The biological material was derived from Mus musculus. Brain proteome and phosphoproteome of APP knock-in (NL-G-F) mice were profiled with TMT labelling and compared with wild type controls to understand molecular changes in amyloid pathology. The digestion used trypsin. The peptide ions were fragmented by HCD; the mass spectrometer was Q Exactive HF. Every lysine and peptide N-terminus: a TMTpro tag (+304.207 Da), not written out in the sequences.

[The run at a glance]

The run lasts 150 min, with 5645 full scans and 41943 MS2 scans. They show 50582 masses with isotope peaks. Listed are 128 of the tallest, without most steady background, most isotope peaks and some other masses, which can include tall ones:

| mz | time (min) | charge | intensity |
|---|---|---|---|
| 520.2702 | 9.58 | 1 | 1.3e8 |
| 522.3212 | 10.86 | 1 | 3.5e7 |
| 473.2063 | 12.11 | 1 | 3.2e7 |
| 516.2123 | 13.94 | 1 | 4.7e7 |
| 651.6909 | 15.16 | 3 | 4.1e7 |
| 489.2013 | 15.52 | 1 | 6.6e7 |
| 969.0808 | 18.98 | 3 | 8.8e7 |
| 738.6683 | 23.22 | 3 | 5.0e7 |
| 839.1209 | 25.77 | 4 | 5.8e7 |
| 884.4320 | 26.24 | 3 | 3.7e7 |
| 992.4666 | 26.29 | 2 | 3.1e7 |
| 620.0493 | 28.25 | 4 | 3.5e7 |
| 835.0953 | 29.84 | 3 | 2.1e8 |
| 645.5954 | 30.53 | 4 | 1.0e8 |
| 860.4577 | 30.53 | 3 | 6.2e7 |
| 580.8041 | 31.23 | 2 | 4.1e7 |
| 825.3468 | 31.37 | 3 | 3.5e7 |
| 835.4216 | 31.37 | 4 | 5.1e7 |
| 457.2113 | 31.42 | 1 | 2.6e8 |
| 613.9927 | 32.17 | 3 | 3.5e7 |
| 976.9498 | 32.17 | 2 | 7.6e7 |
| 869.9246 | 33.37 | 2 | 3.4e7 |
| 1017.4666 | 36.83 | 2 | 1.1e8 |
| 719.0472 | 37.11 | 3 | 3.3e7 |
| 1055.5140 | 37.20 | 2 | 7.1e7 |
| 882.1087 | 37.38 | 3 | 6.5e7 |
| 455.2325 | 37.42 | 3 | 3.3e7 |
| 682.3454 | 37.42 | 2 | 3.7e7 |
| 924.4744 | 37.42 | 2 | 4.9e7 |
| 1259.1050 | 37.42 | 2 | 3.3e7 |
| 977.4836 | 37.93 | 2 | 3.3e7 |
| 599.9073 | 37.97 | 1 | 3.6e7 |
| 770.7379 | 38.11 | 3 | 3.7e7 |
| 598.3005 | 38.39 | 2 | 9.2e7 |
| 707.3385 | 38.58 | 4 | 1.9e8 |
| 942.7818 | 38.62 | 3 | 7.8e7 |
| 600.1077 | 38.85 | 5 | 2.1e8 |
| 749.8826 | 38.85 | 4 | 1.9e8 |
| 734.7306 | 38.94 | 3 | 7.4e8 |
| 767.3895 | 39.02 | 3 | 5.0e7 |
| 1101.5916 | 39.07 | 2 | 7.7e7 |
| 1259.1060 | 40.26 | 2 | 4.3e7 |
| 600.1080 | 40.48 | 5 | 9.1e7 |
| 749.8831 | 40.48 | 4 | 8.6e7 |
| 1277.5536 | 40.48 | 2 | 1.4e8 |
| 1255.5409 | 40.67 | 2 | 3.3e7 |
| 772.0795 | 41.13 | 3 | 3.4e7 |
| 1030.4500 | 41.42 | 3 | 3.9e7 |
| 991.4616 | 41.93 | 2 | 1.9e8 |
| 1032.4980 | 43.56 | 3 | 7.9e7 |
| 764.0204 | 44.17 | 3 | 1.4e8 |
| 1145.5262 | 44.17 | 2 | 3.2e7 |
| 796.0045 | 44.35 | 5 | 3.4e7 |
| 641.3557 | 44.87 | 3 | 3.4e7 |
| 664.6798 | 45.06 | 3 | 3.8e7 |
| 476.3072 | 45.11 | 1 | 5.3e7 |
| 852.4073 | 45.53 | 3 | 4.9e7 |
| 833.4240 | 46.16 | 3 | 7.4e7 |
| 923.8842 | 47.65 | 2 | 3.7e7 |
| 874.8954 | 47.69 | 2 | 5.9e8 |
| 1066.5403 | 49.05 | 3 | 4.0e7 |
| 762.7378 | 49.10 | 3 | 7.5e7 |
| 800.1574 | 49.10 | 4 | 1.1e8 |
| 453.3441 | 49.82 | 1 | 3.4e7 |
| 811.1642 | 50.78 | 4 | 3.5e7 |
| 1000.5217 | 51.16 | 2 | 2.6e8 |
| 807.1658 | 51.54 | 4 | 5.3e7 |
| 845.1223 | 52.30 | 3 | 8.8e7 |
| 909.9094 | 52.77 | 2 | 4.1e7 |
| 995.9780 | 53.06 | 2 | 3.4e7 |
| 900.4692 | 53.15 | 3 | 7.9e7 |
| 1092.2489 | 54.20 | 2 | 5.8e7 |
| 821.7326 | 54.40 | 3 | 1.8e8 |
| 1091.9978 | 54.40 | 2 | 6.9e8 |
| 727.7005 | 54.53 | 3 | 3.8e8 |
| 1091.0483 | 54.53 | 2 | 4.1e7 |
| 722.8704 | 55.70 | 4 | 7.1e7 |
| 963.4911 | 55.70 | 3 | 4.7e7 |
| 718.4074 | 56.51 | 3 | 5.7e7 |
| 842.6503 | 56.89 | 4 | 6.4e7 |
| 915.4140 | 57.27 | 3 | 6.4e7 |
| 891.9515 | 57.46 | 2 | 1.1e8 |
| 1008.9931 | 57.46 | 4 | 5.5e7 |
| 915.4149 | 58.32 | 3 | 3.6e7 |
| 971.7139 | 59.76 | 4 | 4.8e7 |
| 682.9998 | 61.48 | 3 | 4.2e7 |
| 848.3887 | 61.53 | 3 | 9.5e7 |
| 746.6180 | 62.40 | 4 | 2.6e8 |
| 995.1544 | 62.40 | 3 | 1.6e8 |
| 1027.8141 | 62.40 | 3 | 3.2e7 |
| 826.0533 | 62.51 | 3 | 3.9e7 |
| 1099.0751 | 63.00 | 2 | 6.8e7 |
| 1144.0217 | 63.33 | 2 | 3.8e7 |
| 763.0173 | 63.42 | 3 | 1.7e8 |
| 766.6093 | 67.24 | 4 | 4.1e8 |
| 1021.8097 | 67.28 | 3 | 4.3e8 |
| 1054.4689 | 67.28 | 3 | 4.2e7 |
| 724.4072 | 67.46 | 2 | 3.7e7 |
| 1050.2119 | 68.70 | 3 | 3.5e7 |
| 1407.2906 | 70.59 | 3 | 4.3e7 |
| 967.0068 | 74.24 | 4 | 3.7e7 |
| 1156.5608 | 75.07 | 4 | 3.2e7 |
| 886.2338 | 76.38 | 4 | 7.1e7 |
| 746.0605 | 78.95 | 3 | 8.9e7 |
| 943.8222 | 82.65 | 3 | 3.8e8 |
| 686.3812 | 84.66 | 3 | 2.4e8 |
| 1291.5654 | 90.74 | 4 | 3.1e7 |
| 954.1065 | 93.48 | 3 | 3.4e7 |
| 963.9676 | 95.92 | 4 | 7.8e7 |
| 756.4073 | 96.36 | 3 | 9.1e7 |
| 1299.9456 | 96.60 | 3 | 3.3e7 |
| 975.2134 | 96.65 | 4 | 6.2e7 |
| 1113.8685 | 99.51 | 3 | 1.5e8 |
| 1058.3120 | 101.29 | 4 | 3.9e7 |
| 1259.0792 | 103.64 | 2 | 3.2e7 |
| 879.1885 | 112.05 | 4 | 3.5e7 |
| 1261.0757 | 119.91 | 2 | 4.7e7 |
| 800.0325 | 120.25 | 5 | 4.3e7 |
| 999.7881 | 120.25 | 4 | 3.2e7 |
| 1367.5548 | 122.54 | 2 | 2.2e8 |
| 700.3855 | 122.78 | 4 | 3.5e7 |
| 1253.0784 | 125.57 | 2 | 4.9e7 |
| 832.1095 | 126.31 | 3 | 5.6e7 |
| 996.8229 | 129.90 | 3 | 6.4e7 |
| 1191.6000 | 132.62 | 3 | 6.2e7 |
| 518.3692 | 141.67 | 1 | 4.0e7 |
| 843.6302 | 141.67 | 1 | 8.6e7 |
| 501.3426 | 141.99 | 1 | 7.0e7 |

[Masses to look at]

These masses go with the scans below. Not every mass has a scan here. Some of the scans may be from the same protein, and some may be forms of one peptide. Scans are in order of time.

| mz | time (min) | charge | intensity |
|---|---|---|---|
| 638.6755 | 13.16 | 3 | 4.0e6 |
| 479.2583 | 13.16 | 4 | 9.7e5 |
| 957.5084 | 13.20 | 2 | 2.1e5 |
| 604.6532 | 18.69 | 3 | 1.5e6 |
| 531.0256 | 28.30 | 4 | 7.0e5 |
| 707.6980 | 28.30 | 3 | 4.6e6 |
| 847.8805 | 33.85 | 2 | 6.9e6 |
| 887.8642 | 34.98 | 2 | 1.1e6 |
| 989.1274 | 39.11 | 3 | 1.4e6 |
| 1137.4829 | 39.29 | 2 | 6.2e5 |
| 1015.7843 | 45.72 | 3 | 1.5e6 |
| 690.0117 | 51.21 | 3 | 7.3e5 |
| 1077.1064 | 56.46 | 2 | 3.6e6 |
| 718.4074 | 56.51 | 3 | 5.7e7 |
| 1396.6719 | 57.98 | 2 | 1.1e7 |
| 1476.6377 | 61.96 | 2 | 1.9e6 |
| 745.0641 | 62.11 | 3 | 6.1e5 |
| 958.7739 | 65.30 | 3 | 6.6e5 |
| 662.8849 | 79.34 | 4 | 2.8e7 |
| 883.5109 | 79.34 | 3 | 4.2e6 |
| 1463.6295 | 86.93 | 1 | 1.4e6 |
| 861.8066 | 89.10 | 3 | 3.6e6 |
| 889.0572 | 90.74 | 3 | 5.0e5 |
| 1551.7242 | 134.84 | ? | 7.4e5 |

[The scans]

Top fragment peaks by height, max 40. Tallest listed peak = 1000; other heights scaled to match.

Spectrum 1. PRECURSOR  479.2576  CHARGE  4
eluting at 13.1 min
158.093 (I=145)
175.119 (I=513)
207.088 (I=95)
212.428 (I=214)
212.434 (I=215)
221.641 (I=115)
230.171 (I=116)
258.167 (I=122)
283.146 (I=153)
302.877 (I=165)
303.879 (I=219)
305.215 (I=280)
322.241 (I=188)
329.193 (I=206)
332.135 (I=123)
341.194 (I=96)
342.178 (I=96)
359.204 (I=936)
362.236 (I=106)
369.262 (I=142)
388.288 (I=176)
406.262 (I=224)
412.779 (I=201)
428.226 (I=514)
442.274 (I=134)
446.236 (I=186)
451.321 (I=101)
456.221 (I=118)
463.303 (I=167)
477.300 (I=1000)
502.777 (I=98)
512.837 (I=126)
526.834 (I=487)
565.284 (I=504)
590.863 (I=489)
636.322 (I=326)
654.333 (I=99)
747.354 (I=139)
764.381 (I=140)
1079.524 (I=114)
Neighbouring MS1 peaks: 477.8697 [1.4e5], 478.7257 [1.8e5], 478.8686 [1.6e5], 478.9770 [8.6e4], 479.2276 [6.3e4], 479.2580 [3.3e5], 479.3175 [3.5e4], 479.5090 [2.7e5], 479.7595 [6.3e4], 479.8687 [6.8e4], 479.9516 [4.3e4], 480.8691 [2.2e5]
Labelled peaks: 158.093 (y1-NH3), 175.119 (y1), 283.146 (y5-H3PO4²⁺), 305.215 (cleaved tag), 332.135 (y5²⁺), 341.194 (y3-H2O), 342.178 (y3-NH3), 359.204 (y3), 369.262 (b1²⁺), 412.779 (b2²⁺), 428.226 (y4-H3PO4), 477.300 (b3²⁺), 526.834 (b4²⁺), 565.284 (y5-H3PO4), 590.863 (b5²⁺), 636.322 (y6-H3PO4), 764.381 (y7-H3PO4), 1079.524 (y10-H3PO4)
Candidates: {"KSEVQAHS[+79.9663]PSR": "very high, 99%"}

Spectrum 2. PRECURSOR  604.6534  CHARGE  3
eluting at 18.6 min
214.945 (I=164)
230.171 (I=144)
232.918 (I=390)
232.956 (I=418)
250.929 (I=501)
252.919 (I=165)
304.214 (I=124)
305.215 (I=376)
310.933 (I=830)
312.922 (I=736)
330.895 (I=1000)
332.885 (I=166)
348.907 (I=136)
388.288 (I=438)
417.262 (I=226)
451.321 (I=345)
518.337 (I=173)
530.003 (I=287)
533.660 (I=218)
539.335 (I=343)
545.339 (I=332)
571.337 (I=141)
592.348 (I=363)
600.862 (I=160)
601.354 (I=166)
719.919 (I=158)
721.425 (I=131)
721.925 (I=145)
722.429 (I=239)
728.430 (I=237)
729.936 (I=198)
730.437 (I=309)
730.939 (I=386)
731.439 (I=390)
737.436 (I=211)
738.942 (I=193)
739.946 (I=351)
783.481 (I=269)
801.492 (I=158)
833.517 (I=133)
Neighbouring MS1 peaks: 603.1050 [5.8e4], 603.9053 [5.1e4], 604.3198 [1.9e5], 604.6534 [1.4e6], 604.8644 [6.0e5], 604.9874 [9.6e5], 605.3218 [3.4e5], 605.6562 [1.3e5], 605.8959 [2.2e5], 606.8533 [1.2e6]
Labelled peaks: 304.214 (y2²⁺), 305.215 (cleaved tag), 417.262 (y4²⁺), 451.321 (y1), 518.337 (b2), 833.517 (y4)
Candidates: {"GRIS[+79.9663]T[+79.9663]PERK": "high, 90%"}

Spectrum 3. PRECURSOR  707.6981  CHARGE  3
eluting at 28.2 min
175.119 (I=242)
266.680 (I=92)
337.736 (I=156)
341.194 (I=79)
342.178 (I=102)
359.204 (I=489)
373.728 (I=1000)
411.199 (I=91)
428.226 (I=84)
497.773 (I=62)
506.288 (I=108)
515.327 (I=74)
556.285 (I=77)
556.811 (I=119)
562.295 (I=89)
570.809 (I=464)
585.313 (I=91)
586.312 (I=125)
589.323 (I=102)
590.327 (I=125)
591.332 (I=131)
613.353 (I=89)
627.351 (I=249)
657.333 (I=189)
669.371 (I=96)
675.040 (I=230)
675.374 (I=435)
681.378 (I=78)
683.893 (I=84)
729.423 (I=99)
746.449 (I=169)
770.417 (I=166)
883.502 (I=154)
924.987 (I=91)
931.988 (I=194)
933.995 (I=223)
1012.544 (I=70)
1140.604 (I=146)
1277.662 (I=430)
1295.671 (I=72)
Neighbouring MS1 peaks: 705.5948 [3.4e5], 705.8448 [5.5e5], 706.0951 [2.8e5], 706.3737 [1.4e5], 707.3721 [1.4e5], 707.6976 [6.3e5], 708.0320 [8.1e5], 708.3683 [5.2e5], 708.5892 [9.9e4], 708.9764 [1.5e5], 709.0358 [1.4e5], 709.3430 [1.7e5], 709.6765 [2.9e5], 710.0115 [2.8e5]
Labelled peaks: 175.119 (y1), 266.680 (b2²⁺), 341.194 (y3-H2O), 342.178 (y3-NH3), 359.204 (y3), 373.728 (b4²⁺), 428.226 (y4-H3PO4), 497.773 (b7-NH3²⁺), 506.288 (b7²⁺), 515.327 (b2-NH3), 556.285 (y5-H3PO4), 562.295 (b8-NH3²⁺), 570.809 (b8²⁺), 627.351 (b9²⁺), 657.333 (y6-H3PO4), 675.040 (precursor-H3PO4³⁺), 675.374 (b10-NH3²⁺), 683.893 (b10²⁺), 729.423 (b4-NH3), 746.449 (b4), 770.417 (y7-H3PO4), 883.502 (b5), 1012.544 (y9-H3PO4), 1140.604 (b8), 1277.662 (y12-H3PO4)
Candidates: {"ARVDHGAEIITQS[+79.9663]PSR": "very high, 99%"}

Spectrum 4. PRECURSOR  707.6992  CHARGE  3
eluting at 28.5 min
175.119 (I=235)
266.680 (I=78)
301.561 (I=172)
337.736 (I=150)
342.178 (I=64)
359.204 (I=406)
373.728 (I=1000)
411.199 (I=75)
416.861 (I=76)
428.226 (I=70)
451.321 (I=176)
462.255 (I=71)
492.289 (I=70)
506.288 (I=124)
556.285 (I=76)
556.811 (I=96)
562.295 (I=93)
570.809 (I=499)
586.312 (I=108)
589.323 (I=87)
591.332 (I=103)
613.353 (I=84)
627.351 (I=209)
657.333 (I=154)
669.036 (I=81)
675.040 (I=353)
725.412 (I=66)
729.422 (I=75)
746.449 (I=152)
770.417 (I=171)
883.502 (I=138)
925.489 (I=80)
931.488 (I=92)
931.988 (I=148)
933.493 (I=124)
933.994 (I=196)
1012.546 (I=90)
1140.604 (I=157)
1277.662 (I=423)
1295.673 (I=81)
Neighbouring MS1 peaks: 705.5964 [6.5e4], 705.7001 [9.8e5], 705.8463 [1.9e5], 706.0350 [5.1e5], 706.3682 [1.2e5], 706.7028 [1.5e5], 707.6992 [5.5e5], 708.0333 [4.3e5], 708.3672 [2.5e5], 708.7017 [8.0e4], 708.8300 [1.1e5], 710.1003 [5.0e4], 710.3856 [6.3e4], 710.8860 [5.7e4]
The same precursor as scan 3 and at about the same time. Recurring here: that scan's b4²⁺, b5, b7²⁺, b8, b8²⁺, b9²⁺, y1 and y3.
Labelled peaks: 175.119 (y1), 266.680 (b2²⁺), 342.178 (y3-NH3), 359.204 (y3), 373.728 (b4²⁺), 428.226 (y4-H3PO4), 462.255 (b6-NH3²⁺), 506.288 (b7²⁺), 556.285 (y5-H3PO4), 562.295 (b8-NH3²⁺), 570.809 (b8²⁺), 627.351 (b9²⁺), 657.333 (y6-H3PO4), 675.040 (precursor-H3PO4³⁺), 725.412 (b11-H2O²⁺), 729.422 (b4-NH3), 746.449 (b4), 770.417 (y7-H3PO4), 883.502 (b5), 1012.546 (y9-H3PO4), 1140.604 (b8), 1277.662 (y12-H3PO4)
Candidates: {"ARVDHGAEIITQS[+79.9663]PSR": "high, 95%"}

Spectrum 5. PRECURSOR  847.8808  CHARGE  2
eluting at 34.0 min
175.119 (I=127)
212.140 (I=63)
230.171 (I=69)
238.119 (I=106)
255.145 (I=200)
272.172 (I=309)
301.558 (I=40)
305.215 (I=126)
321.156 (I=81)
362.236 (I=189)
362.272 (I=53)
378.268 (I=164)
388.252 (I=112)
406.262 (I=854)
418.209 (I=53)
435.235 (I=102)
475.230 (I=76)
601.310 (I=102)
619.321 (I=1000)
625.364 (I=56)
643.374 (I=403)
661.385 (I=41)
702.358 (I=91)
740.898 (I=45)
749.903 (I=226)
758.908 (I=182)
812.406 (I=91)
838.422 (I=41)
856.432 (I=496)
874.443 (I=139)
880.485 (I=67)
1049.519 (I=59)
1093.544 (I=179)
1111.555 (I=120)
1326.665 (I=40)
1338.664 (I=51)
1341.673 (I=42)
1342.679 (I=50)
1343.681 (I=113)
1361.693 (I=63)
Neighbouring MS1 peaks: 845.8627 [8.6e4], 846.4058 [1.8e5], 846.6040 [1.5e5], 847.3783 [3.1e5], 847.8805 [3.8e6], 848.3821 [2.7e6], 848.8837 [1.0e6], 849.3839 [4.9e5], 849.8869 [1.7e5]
Labelled peaks: 175.119 (y1), 255.145 (y2-NH3), 272.172 (y2), 305.215 (cleaved tag), 378.268 (a1), 406.262 (b1), 418.209 (y3-NH3), 435.235 (y3), 601.310 (y5-H2O), 619.321 (y5), 643.374 (b4-H3PO4), 702.358 (y6-H3PO4), 856.432 (y8-H3PO4)
Candidates: {"TPGT[+79.9663]PGT[+79.9663]PSYPR": "high, 85%", "T[+79.9663]PGTPGT[+79.9663]PSYPR": "very low, 10%"}
Same sequence; the site is what is uncertain.

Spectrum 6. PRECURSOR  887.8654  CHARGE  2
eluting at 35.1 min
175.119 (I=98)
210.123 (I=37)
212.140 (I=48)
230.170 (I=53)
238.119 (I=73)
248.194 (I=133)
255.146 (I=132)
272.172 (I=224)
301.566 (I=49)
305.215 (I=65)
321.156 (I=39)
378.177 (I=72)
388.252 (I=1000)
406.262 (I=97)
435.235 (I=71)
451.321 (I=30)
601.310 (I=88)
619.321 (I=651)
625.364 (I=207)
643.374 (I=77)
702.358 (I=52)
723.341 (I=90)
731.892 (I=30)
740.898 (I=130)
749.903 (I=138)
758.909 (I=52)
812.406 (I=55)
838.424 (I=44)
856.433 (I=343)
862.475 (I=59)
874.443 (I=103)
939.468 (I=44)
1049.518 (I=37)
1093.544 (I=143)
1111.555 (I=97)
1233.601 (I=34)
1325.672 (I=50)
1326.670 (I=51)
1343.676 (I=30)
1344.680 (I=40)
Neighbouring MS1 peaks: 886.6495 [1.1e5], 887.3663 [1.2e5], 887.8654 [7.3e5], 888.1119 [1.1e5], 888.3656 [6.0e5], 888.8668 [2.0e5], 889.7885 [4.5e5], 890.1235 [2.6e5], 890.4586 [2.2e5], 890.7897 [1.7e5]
Compared with scan 5, this peptide measures about 79.97 Da heavier. Shared peaks include scan 5's y1, y2, y3 and y5.
Labelled peaks: 175.119 (y1), 255.146 (y2-NH3), 272.172 (y2), 305.215 (cleaved tag), 435.235 (y3), 601.310 (y5-H2O), 619.321 (y5), 702.358 (y6-H3PO4), 723.341 (b4-H3PO4), 856.433 (y8-H3PO4)
Candidates: {"T[+79.9663]PGT[+79.9663]PGT[+79.9663]PSYPR": "high, 90%"}

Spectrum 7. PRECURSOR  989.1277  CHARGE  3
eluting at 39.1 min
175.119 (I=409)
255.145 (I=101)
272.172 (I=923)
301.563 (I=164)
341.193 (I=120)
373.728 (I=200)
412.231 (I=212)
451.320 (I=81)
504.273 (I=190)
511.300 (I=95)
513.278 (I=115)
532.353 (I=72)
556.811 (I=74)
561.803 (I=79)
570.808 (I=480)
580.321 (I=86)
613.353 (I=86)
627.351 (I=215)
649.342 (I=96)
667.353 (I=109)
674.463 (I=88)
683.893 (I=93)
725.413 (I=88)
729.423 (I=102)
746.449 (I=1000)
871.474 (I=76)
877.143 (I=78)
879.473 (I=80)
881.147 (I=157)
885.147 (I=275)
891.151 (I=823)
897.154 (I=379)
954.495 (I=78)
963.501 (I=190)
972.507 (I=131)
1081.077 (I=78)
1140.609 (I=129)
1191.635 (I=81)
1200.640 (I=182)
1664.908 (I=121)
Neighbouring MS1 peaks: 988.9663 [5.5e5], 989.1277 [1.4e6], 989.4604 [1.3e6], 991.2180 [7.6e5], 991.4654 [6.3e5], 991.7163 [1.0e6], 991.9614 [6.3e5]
Labelled peaks: 175.119 (y1), 255.145 (y2-NH3), 272.172 (y2), 341.193 (y3-H3PO4), 373.728 (b4²⁺), 412.231 (y4-H3PO4), 511.300 (y5-H3PO4), 513.278 (y10-H3PO4²⁺), 532.353 (b2), 561.803 (b8-H2O²⁺), 570.808 (b8²⁺), 627.351 (b9²⁺), 683.893 (b10²⁺), 725.413 (b11-H3PO4²⁺), 729.423 (b4-NH3), 746.449 (b4), 1140.609 (b8)
Candidates: {"ARVDHGAEIIT[+79.9663]QS[+79.9663]PSRSSVAS[+79.9663]PR": "low, 40%", "ARVDHGAEIITQS[+79.9663]PS[+79.9663]RSSVAS[+79.9663]PR": "very low, 15%", "ARVDHGAEIITQS[+79.9663]PSRSS[+79.9663]VAS[+79.9663]PR": "very low, 10%", "ARVDHGAEIITQS[+79.9663]PSRS[+79.9663]SVAS[+79.9663]PR": "very low, 10%"}
Same sequence; the site is what is uncertain.

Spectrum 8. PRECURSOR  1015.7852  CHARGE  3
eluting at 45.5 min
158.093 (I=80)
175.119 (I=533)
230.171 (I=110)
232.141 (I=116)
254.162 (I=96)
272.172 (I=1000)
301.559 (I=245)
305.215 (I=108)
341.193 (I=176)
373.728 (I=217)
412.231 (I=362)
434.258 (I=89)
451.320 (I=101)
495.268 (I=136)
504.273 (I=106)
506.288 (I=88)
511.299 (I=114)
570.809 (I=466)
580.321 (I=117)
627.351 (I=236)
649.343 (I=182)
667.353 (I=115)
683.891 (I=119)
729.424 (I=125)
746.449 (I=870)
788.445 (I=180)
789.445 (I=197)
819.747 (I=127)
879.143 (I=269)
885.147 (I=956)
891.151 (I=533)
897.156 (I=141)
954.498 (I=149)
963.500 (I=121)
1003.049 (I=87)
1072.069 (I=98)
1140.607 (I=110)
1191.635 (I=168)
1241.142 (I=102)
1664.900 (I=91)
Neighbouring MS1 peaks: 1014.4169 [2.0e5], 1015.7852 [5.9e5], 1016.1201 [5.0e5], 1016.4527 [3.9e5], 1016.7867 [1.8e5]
Labelled peaks: 158.093 (y1-NH3), 175.119 (y1), 254.162 (y2-H2O), 272.172 (y2), 305.215 (cleaved tag), 341.193 (y3-H3PO4), 373.728 (b4²⁺), 412.231 (y4-H3PO4), 506.288 (b7²⁺), 511.299 (y5-H3PO4), 570.809 (b8²⁺), 627.351 (b9²⁺), 683.891 (b10²⁺), 729.424 (b4-NH3), 746.449 (b4), 789.445 (b12-H2O²⁺), 1003.049 (b16-H3PO4²⁺), 1140.607 (b8), 1664.900 (b13-H3PO4)
Candidates: {"ARVDHGAEIITQS[+79.9663]PSRS[+79.9663]S[+79.9663]VAS[+79.9663]PR": "very low, 30%", "ARVDHGAEIITQS[+79.9663]PS[+79.9663]RS[+79.9663]SVAS[+79.9663]PR": "very low, 15%", "ARVDHGAEIITQS[+79.9663]PS[+79.9663]RSS[+79.9663]VAS[+79.9663]PR": "very low, 15%", "ARVDHGAEIIT[+79.9663]QSPSRS[+79.9663]S[+79.9663]VAS[+79.9663]PR": "very low, 10%"}
Same sequence; the site is what is uncertain.

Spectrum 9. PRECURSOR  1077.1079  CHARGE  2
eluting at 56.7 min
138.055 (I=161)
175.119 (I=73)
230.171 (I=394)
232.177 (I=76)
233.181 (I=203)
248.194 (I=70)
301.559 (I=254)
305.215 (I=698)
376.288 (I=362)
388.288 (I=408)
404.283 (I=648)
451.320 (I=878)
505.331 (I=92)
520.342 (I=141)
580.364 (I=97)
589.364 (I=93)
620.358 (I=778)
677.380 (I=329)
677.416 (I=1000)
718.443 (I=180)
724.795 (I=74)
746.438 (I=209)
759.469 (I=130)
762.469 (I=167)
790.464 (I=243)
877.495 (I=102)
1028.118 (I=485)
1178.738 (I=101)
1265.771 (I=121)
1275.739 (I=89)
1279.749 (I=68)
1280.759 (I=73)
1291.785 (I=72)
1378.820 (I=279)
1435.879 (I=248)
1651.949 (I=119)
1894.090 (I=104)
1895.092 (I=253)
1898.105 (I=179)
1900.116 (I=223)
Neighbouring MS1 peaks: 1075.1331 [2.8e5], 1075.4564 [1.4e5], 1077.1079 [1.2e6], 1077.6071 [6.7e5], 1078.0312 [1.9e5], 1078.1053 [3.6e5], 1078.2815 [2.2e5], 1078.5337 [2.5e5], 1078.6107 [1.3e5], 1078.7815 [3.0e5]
Labelled peaks: 305.215 (cleaved tag), 376.288 (a1), 404.283 (b1), 451.320 (y1), 505.331 (b2), 520.342 (internal-SK), 580.364 (y2), 620.358 (b3), 677.380 (b4), 677.416 (y3), 718.443 (y8-H3PO4²⁺), 746.438 (y4-H3PO4), 762.469 (a5), 790.464 (b5), 877.495 (b6), 1028.118 (precursor-H3PO4²⁺), 1178.738 (y5-H3PO4), 1265.771 (y6-H3PO4), 1291.785 (b7-H2O), 1378.820 (b8-H3PO4), 1435.879 (y8-H3PO4), 1651.949 (y10-H3PO4)
Candidates: {"VTDGISKS[+79.9663]PEK": "very high, 99%"}

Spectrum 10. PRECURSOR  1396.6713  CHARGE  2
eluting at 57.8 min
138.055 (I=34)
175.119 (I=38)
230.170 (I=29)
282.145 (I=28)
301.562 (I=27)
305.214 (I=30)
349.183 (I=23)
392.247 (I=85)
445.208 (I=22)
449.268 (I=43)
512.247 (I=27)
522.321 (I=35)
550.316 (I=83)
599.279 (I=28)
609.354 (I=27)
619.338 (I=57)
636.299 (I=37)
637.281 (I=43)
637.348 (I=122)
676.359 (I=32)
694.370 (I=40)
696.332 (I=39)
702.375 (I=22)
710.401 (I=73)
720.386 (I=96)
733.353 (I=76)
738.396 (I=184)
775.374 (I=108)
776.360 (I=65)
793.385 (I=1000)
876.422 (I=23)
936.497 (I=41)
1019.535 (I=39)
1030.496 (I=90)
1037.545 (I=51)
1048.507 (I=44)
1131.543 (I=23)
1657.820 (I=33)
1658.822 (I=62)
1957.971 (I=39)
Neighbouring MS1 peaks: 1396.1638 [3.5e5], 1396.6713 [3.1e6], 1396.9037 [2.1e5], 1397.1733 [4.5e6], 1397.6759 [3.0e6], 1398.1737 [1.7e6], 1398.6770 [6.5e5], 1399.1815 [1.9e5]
Labelled peaks: 175.119 (y1), 282.145 (internal-PPS), 305.214 (cleaved tag), 349.183 (y3), 392.247 (b1), 445.208 (internal-PPSY), 449.268 (b2), 512.247 (y4), 522.321 (a3), 550.316 (b3), 599.279 (y5), 609.354 (a4), 619.338 (b4-H2O), 637.348 (b4), 696.332 (y6), 710.401 (a5), 720.386 (b5-H2O), 738.396 (b5), 775.374 (y7-H2O), 776.360 (y7-NH3), 793.385 (y7), 876.422 (y8-H2O), 936.497 (b7), 1019.535 (b8-H2O), 1030.496 (y10-H2O), 1037.545 (b8), 1048.507 (y10), 1131.543 (y11-H3PO4), 1657.820 (y17-H3PO4), 1658.822 (y17-H3PO4 isotope)
Candidates: {"SGTSTPTTPGSTAIT[+79.9663]PGTPPSYSSR": "low, 55%", "SGTSTPTTPGSTAITPGT[+79.9663]PPSYSSR": "very low, 35%"}
Same sequence; the site is what is uncertain.

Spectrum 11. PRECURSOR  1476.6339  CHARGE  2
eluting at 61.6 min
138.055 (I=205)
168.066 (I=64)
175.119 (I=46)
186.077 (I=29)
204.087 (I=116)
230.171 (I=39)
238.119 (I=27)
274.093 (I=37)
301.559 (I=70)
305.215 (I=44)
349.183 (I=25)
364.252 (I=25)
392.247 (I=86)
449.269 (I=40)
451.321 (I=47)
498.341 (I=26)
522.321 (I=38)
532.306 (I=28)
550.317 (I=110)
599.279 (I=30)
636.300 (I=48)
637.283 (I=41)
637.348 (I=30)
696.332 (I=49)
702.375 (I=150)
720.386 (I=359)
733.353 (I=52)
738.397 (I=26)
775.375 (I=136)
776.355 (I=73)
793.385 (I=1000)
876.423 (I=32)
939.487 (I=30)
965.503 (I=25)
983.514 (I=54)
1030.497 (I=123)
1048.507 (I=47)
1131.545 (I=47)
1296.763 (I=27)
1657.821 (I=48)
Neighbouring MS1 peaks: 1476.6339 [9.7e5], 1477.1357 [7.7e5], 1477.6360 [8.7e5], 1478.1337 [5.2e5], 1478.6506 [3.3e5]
Labelled peaks: 175.119 (y1), 305.215 (cleaved tag), 349.183 (y3), 364.252 (a1), 392.247 (b1), 449.269 (b2), 522.321 (a3), 532.306 (b3-H2O), 550.317 (b3), 599.279 (y5), 637.348 (b4), 696.332 (y6), 720.386 (b5-H2O), 738.397 (b5), 775.375 (y7-H2O), 776.355 (y7-NH3), 793.385 (y7), 876.423 (y8-H3PO4), 1030.497 (y10-H3PO4), 1131.545 (y11-H3PO4), 1657.821 (y17-H3PO4)
Candidates: {"SGTSTPT[+79.9663]T[+79.9663]PGSTAITPGT[+79.9663]PPSYSSR": "low, 50%", "SGTSTPT[+79.9663]T[+79.9663]PGSTAIT[+79.9663]PGTPPSYSSR": "very low, 20%", "SGTST[+79.9663]PTT[+79.9663]PGSTAITPGT[+79.9663]PPSYSSR": "very low, 15%", "SGTST[+79.9663]PTT[+79.9663]PGSTAIT[+79.9663]PGTPPSYSSR": "very low, 5%"}
Same sequence; the site is what is uncertain.

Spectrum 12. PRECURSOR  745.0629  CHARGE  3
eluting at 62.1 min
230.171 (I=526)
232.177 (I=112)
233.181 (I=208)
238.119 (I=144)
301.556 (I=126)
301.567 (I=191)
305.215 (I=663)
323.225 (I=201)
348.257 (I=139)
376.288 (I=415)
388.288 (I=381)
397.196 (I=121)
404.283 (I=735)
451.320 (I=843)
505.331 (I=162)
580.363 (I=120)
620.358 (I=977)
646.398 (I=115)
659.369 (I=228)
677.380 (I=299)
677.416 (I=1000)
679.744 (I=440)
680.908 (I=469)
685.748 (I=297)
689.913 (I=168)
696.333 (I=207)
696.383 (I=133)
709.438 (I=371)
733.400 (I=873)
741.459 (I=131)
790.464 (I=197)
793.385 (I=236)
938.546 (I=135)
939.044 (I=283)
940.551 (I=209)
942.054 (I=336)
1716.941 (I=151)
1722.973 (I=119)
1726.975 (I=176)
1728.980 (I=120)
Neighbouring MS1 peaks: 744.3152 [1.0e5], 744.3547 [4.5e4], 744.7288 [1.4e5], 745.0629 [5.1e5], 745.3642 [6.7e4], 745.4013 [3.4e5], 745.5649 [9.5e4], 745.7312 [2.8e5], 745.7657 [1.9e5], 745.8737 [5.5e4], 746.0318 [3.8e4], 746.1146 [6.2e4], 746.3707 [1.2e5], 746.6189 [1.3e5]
Compared with scan 9, this peptide measures about 79.97 Da heavier. Shared peaks include that scan's b1, b2, b3, b4, b5, y1, y2 and y3.
Labelled peaks: 305.215 (cleaved tag), 376.288 (a1), 404.283 (b1), 451.320 (y1), 505.331 (b2), 580.363 (y2), 620.358 (b3), 646.398 (b7-H3PO4²⁺), 659.369 (b4-H2O), 677.380 (b4), 677.416 (y3), 790.464 (b5)
Candidates: {"VTDGIS[+79.9663]KS[+79.9663]PEK": "very high, 99%"}

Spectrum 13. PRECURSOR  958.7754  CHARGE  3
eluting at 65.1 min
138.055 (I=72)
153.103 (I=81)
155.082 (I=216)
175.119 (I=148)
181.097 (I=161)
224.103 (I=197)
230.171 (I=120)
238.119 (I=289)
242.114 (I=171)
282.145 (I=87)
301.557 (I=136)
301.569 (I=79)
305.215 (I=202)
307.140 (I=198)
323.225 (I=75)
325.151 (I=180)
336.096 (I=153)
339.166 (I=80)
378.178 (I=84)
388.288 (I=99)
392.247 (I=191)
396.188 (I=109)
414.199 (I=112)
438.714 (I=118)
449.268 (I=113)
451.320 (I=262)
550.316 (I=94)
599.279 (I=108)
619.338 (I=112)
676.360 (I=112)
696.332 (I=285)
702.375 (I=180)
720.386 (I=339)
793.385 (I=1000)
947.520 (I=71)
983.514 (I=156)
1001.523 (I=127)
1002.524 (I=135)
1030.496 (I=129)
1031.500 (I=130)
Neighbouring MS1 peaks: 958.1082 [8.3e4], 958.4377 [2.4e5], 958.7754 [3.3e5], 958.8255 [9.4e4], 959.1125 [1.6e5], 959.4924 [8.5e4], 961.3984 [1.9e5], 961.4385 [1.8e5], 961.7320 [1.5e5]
Labelled peaks: 175.119 (y1), 224.103 (internal-PGS-H2O), 242.114 (internal-PGS), 282.145 (internal-PPS), 305.215 (cleaved tag), 336.096 (internal-PGT[+79.9663]), 392.247 (b1), 414.199 (internal-PGSTA), 438.714 (y8-H3PO4²⁺), 449.268 (b2), 550.316 (b3), 599.279 (y5), 619.338 (b4-H2O), 696.332 (y6), 720.386 (b5-H3PO4), 793.385 (y7), 1030.496 (y10-H3PO4), 1031.500 (y10-H3PO4 isotope)
Candidates: {"SGTST[+79.9663]PTTPGSTAITPGT[+79.9663]PPSYSSR via the M+2 peak": "very low, 35%", "SGTS[+79.9663]TPTTPGSTAITPGT[+79.9663]PPSYSSR via the M+2 peak": "very low, 30%", "SGTSTPTT[+79.9663]PGSTAITPGT[+79.9663]PPSYSSR via the M+2 peak": "very low, 10%"}
Same sequence; the site is what is uncertain.

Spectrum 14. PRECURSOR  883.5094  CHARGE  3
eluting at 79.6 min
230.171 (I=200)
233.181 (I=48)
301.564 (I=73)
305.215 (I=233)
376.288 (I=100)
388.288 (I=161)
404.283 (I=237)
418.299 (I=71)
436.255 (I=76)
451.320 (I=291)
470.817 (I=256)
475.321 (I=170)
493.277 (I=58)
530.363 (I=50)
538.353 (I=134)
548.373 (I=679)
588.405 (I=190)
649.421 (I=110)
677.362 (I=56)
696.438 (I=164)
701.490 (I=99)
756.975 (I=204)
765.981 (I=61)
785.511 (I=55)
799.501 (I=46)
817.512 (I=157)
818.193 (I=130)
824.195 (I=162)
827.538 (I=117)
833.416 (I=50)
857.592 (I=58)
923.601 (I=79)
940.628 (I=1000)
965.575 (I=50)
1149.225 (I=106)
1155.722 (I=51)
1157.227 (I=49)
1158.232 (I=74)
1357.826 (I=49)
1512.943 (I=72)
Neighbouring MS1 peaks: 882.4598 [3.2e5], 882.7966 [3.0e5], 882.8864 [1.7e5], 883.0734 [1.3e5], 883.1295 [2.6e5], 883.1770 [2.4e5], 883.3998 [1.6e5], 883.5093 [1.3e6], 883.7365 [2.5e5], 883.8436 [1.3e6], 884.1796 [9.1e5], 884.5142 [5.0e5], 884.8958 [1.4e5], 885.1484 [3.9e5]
Labelled peaks: 305.215 (cleaved tag), 376.288 (a1), 404.283 (b1), 451.320 (y1), 470.817 (b6-H3PO4²⁺), 475.321 (b2), 530.363 (y2-H2O), 548.373 (y2), 588.405 (b3), 649.421 (y3), 701.490 (b4), 756.975 (y9-H3PO4²⁺), 799.501 (y5-H2O), 817.512 (y5), 857.592 (b5), 940.628 (b6-H3PO4), 1512.943 (y9-H3PO4)
Candidates: {"VAIIRT[+79.9663]PPKS[+79.9663]PATPK": "high, 95%"}

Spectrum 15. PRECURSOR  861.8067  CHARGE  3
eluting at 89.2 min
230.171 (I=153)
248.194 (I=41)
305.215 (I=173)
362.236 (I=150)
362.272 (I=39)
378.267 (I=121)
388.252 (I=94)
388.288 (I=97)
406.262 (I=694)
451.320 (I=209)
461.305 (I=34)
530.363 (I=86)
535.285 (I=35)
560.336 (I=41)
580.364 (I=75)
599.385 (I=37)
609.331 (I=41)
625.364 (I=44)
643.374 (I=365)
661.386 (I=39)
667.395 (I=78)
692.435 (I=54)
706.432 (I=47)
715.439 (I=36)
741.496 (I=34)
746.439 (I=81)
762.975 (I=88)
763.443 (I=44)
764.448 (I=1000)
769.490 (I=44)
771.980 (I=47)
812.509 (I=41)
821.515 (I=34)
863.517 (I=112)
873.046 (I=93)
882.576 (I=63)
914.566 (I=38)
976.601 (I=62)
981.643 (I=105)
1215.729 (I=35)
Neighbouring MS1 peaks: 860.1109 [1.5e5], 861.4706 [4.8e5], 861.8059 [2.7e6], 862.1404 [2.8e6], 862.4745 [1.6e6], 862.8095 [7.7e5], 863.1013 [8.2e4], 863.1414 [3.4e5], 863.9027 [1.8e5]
Labelled peaks: 305.215 (cleaved tag), 378.267 (a1), 406.262 (b1), 451.320 (y1), 530.363 (internal-PK), 560.336 (b3), 580.364 (y2), 643.374 (b4-H3PO4), 667.395 (y3), 746.439 (y4-H2O), 764.448 (y4), 863.517 (y5), 873.046 (y11-H3PO4²⁺), 976.601 (y6), 1215.729 (y9-H3PO4)
Candidates: {"TPGT[+79.9663]PKS[+79.9663]GILVPSEK": "very high, 99%"}

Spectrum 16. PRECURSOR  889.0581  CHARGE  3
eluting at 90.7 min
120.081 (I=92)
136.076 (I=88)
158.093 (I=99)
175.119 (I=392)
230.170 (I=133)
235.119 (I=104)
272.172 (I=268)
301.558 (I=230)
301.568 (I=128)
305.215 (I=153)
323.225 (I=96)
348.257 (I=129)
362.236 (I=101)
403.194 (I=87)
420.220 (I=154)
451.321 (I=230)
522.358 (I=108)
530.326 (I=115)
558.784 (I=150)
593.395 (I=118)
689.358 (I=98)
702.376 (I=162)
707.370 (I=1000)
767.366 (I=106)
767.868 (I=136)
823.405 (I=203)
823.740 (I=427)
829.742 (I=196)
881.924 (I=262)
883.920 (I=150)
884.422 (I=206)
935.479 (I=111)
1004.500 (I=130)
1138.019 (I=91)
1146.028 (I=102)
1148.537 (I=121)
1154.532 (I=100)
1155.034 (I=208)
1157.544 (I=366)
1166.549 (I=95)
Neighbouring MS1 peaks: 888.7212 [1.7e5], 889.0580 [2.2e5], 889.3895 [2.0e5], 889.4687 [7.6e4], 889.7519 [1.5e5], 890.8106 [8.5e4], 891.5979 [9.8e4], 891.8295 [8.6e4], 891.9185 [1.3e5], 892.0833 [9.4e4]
Labelled peaks: 120.081 (immonium F), 158.093 (y1-NH3), 175.119 (y1), 305.215 (cleaved tag), 362.236 (b1), 403.194 (y4-NH3), 420.220 (y4), 530.326 (b3-H2O), 558.784 (b8-H2O²⁺), 689.358 (y7-H2O), 702.376 (b5-H2O), 707.370 (y7), 935.479 (y9), 1004.500 (y10-H3PO4)
Candidates: {"GVSGDREENS[+79.9663]FS[+79.9663]LN[+0.9840]SSISSAR via the M+1 peak": "moderate, 65%"}

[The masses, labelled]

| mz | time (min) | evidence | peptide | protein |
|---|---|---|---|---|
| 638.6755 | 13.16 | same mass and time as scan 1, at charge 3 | KSEVQAHS[+79.9663]PSR | Map2 |
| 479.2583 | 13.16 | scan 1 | KSEVQAHS[+79.9663]PSR | Map2 |
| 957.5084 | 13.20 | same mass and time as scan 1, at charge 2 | KSEVQAHS[+79.9663]PSR | Map2 |
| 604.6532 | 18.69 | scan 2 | GRIS[+79.9663]T[+79.9663]PERK | Map2 |
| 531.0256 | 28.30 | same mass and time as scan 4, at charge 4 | ARVDHGAEIITQS[+79.9663]PSR | Map2 |
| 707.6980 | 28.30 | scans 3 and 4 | ARVDHGAEIITQS[+79.9663]PSR | Map2 |
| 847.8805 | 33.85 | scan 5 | TPGT[+79.9663]PGT[+79.9663]PSYPR (site uncertain) | Map2 |
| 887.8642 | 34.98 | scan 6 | T[+79.9663]PGT[+79.9663]PGT[+79.9663]PSYPR | Map2 |
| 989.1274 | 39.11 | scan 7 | ARVDHGAEIIT[+79.9663]QS[+79.9663]PSRSSVAS[+79.9663]PR (only a guess) | Map2, if the peptide is right |
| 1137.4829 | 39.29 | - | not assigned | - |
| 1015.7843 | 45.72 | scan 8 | ARVDHGAEIITQS[+79.9663]PSRS[+79.9663]S[+79.9663]VAS[+79.9663]PR (only a guess) | Map2, if the peptide is right |
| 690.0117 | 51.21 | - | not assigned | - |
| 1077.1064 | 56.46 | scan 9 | VTDGISKS[+79.9663]PEK | Map2 |
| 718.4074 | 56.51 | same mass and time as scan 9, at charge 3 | VTDGISKS[+79.9663]PEK | Map2 |
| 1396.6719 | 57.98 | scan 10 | SGTSTPTTPGSTAIT[+79.9663]PGTPPSYSSR (site uncertain) | Map2 |
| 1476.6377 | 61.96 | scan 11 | SGTSTPT[+79.9663]T[+79.9663]PGSTAITPGT[+79.9663]PPSYSSR (site uncertain) | Map2 |
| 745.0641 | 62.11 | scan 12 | VTDGIS[+79.9663]KS[+79.9663]PEK | Map2 |
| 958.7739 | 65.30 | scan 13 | SGTST[+79.9663]PTTPGSTAITPGT[+79.9663]PPSYSSR via the M+2 peak (only a guess) | Map2, if the peptide is right |
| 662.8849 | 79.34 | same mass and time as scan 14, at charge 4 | VAIIRT[+79.9663]PPKS[+79.9663]PATPK | Map2 |
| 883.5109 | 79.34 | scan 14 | VAIIRT[+79.9663]PPKS[+79.9663]PATPK | Map2 |
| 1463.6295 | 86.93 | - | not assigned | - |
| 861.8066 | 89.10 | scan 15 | TPGT[+79.9663]PKS[+79.9663]GILVPSEK | Map2 |
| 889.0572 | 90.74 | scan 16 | GVSGDREENS[+79.9663]FS[+79.9663]LN[+0.9840]SSISSAR via the M+1 peak (uncertain) | Map2, if the peptide is right |
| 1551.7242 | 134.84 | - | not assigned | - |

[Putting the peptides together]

- Scans 1, 2, 3, 4, 5, 6, 9, 10, 11, 12, 14 and 15: 8 peptides of Microtubule-associated protein 2 (Map2, P20357). These scans cover residues 1441-1449, 1478-1488, 1532-1542, 1592-1643, 1645-1659 and 1771-1786 of its 1828 residues. Scans 7, 8, 13 and 16 may belong here too.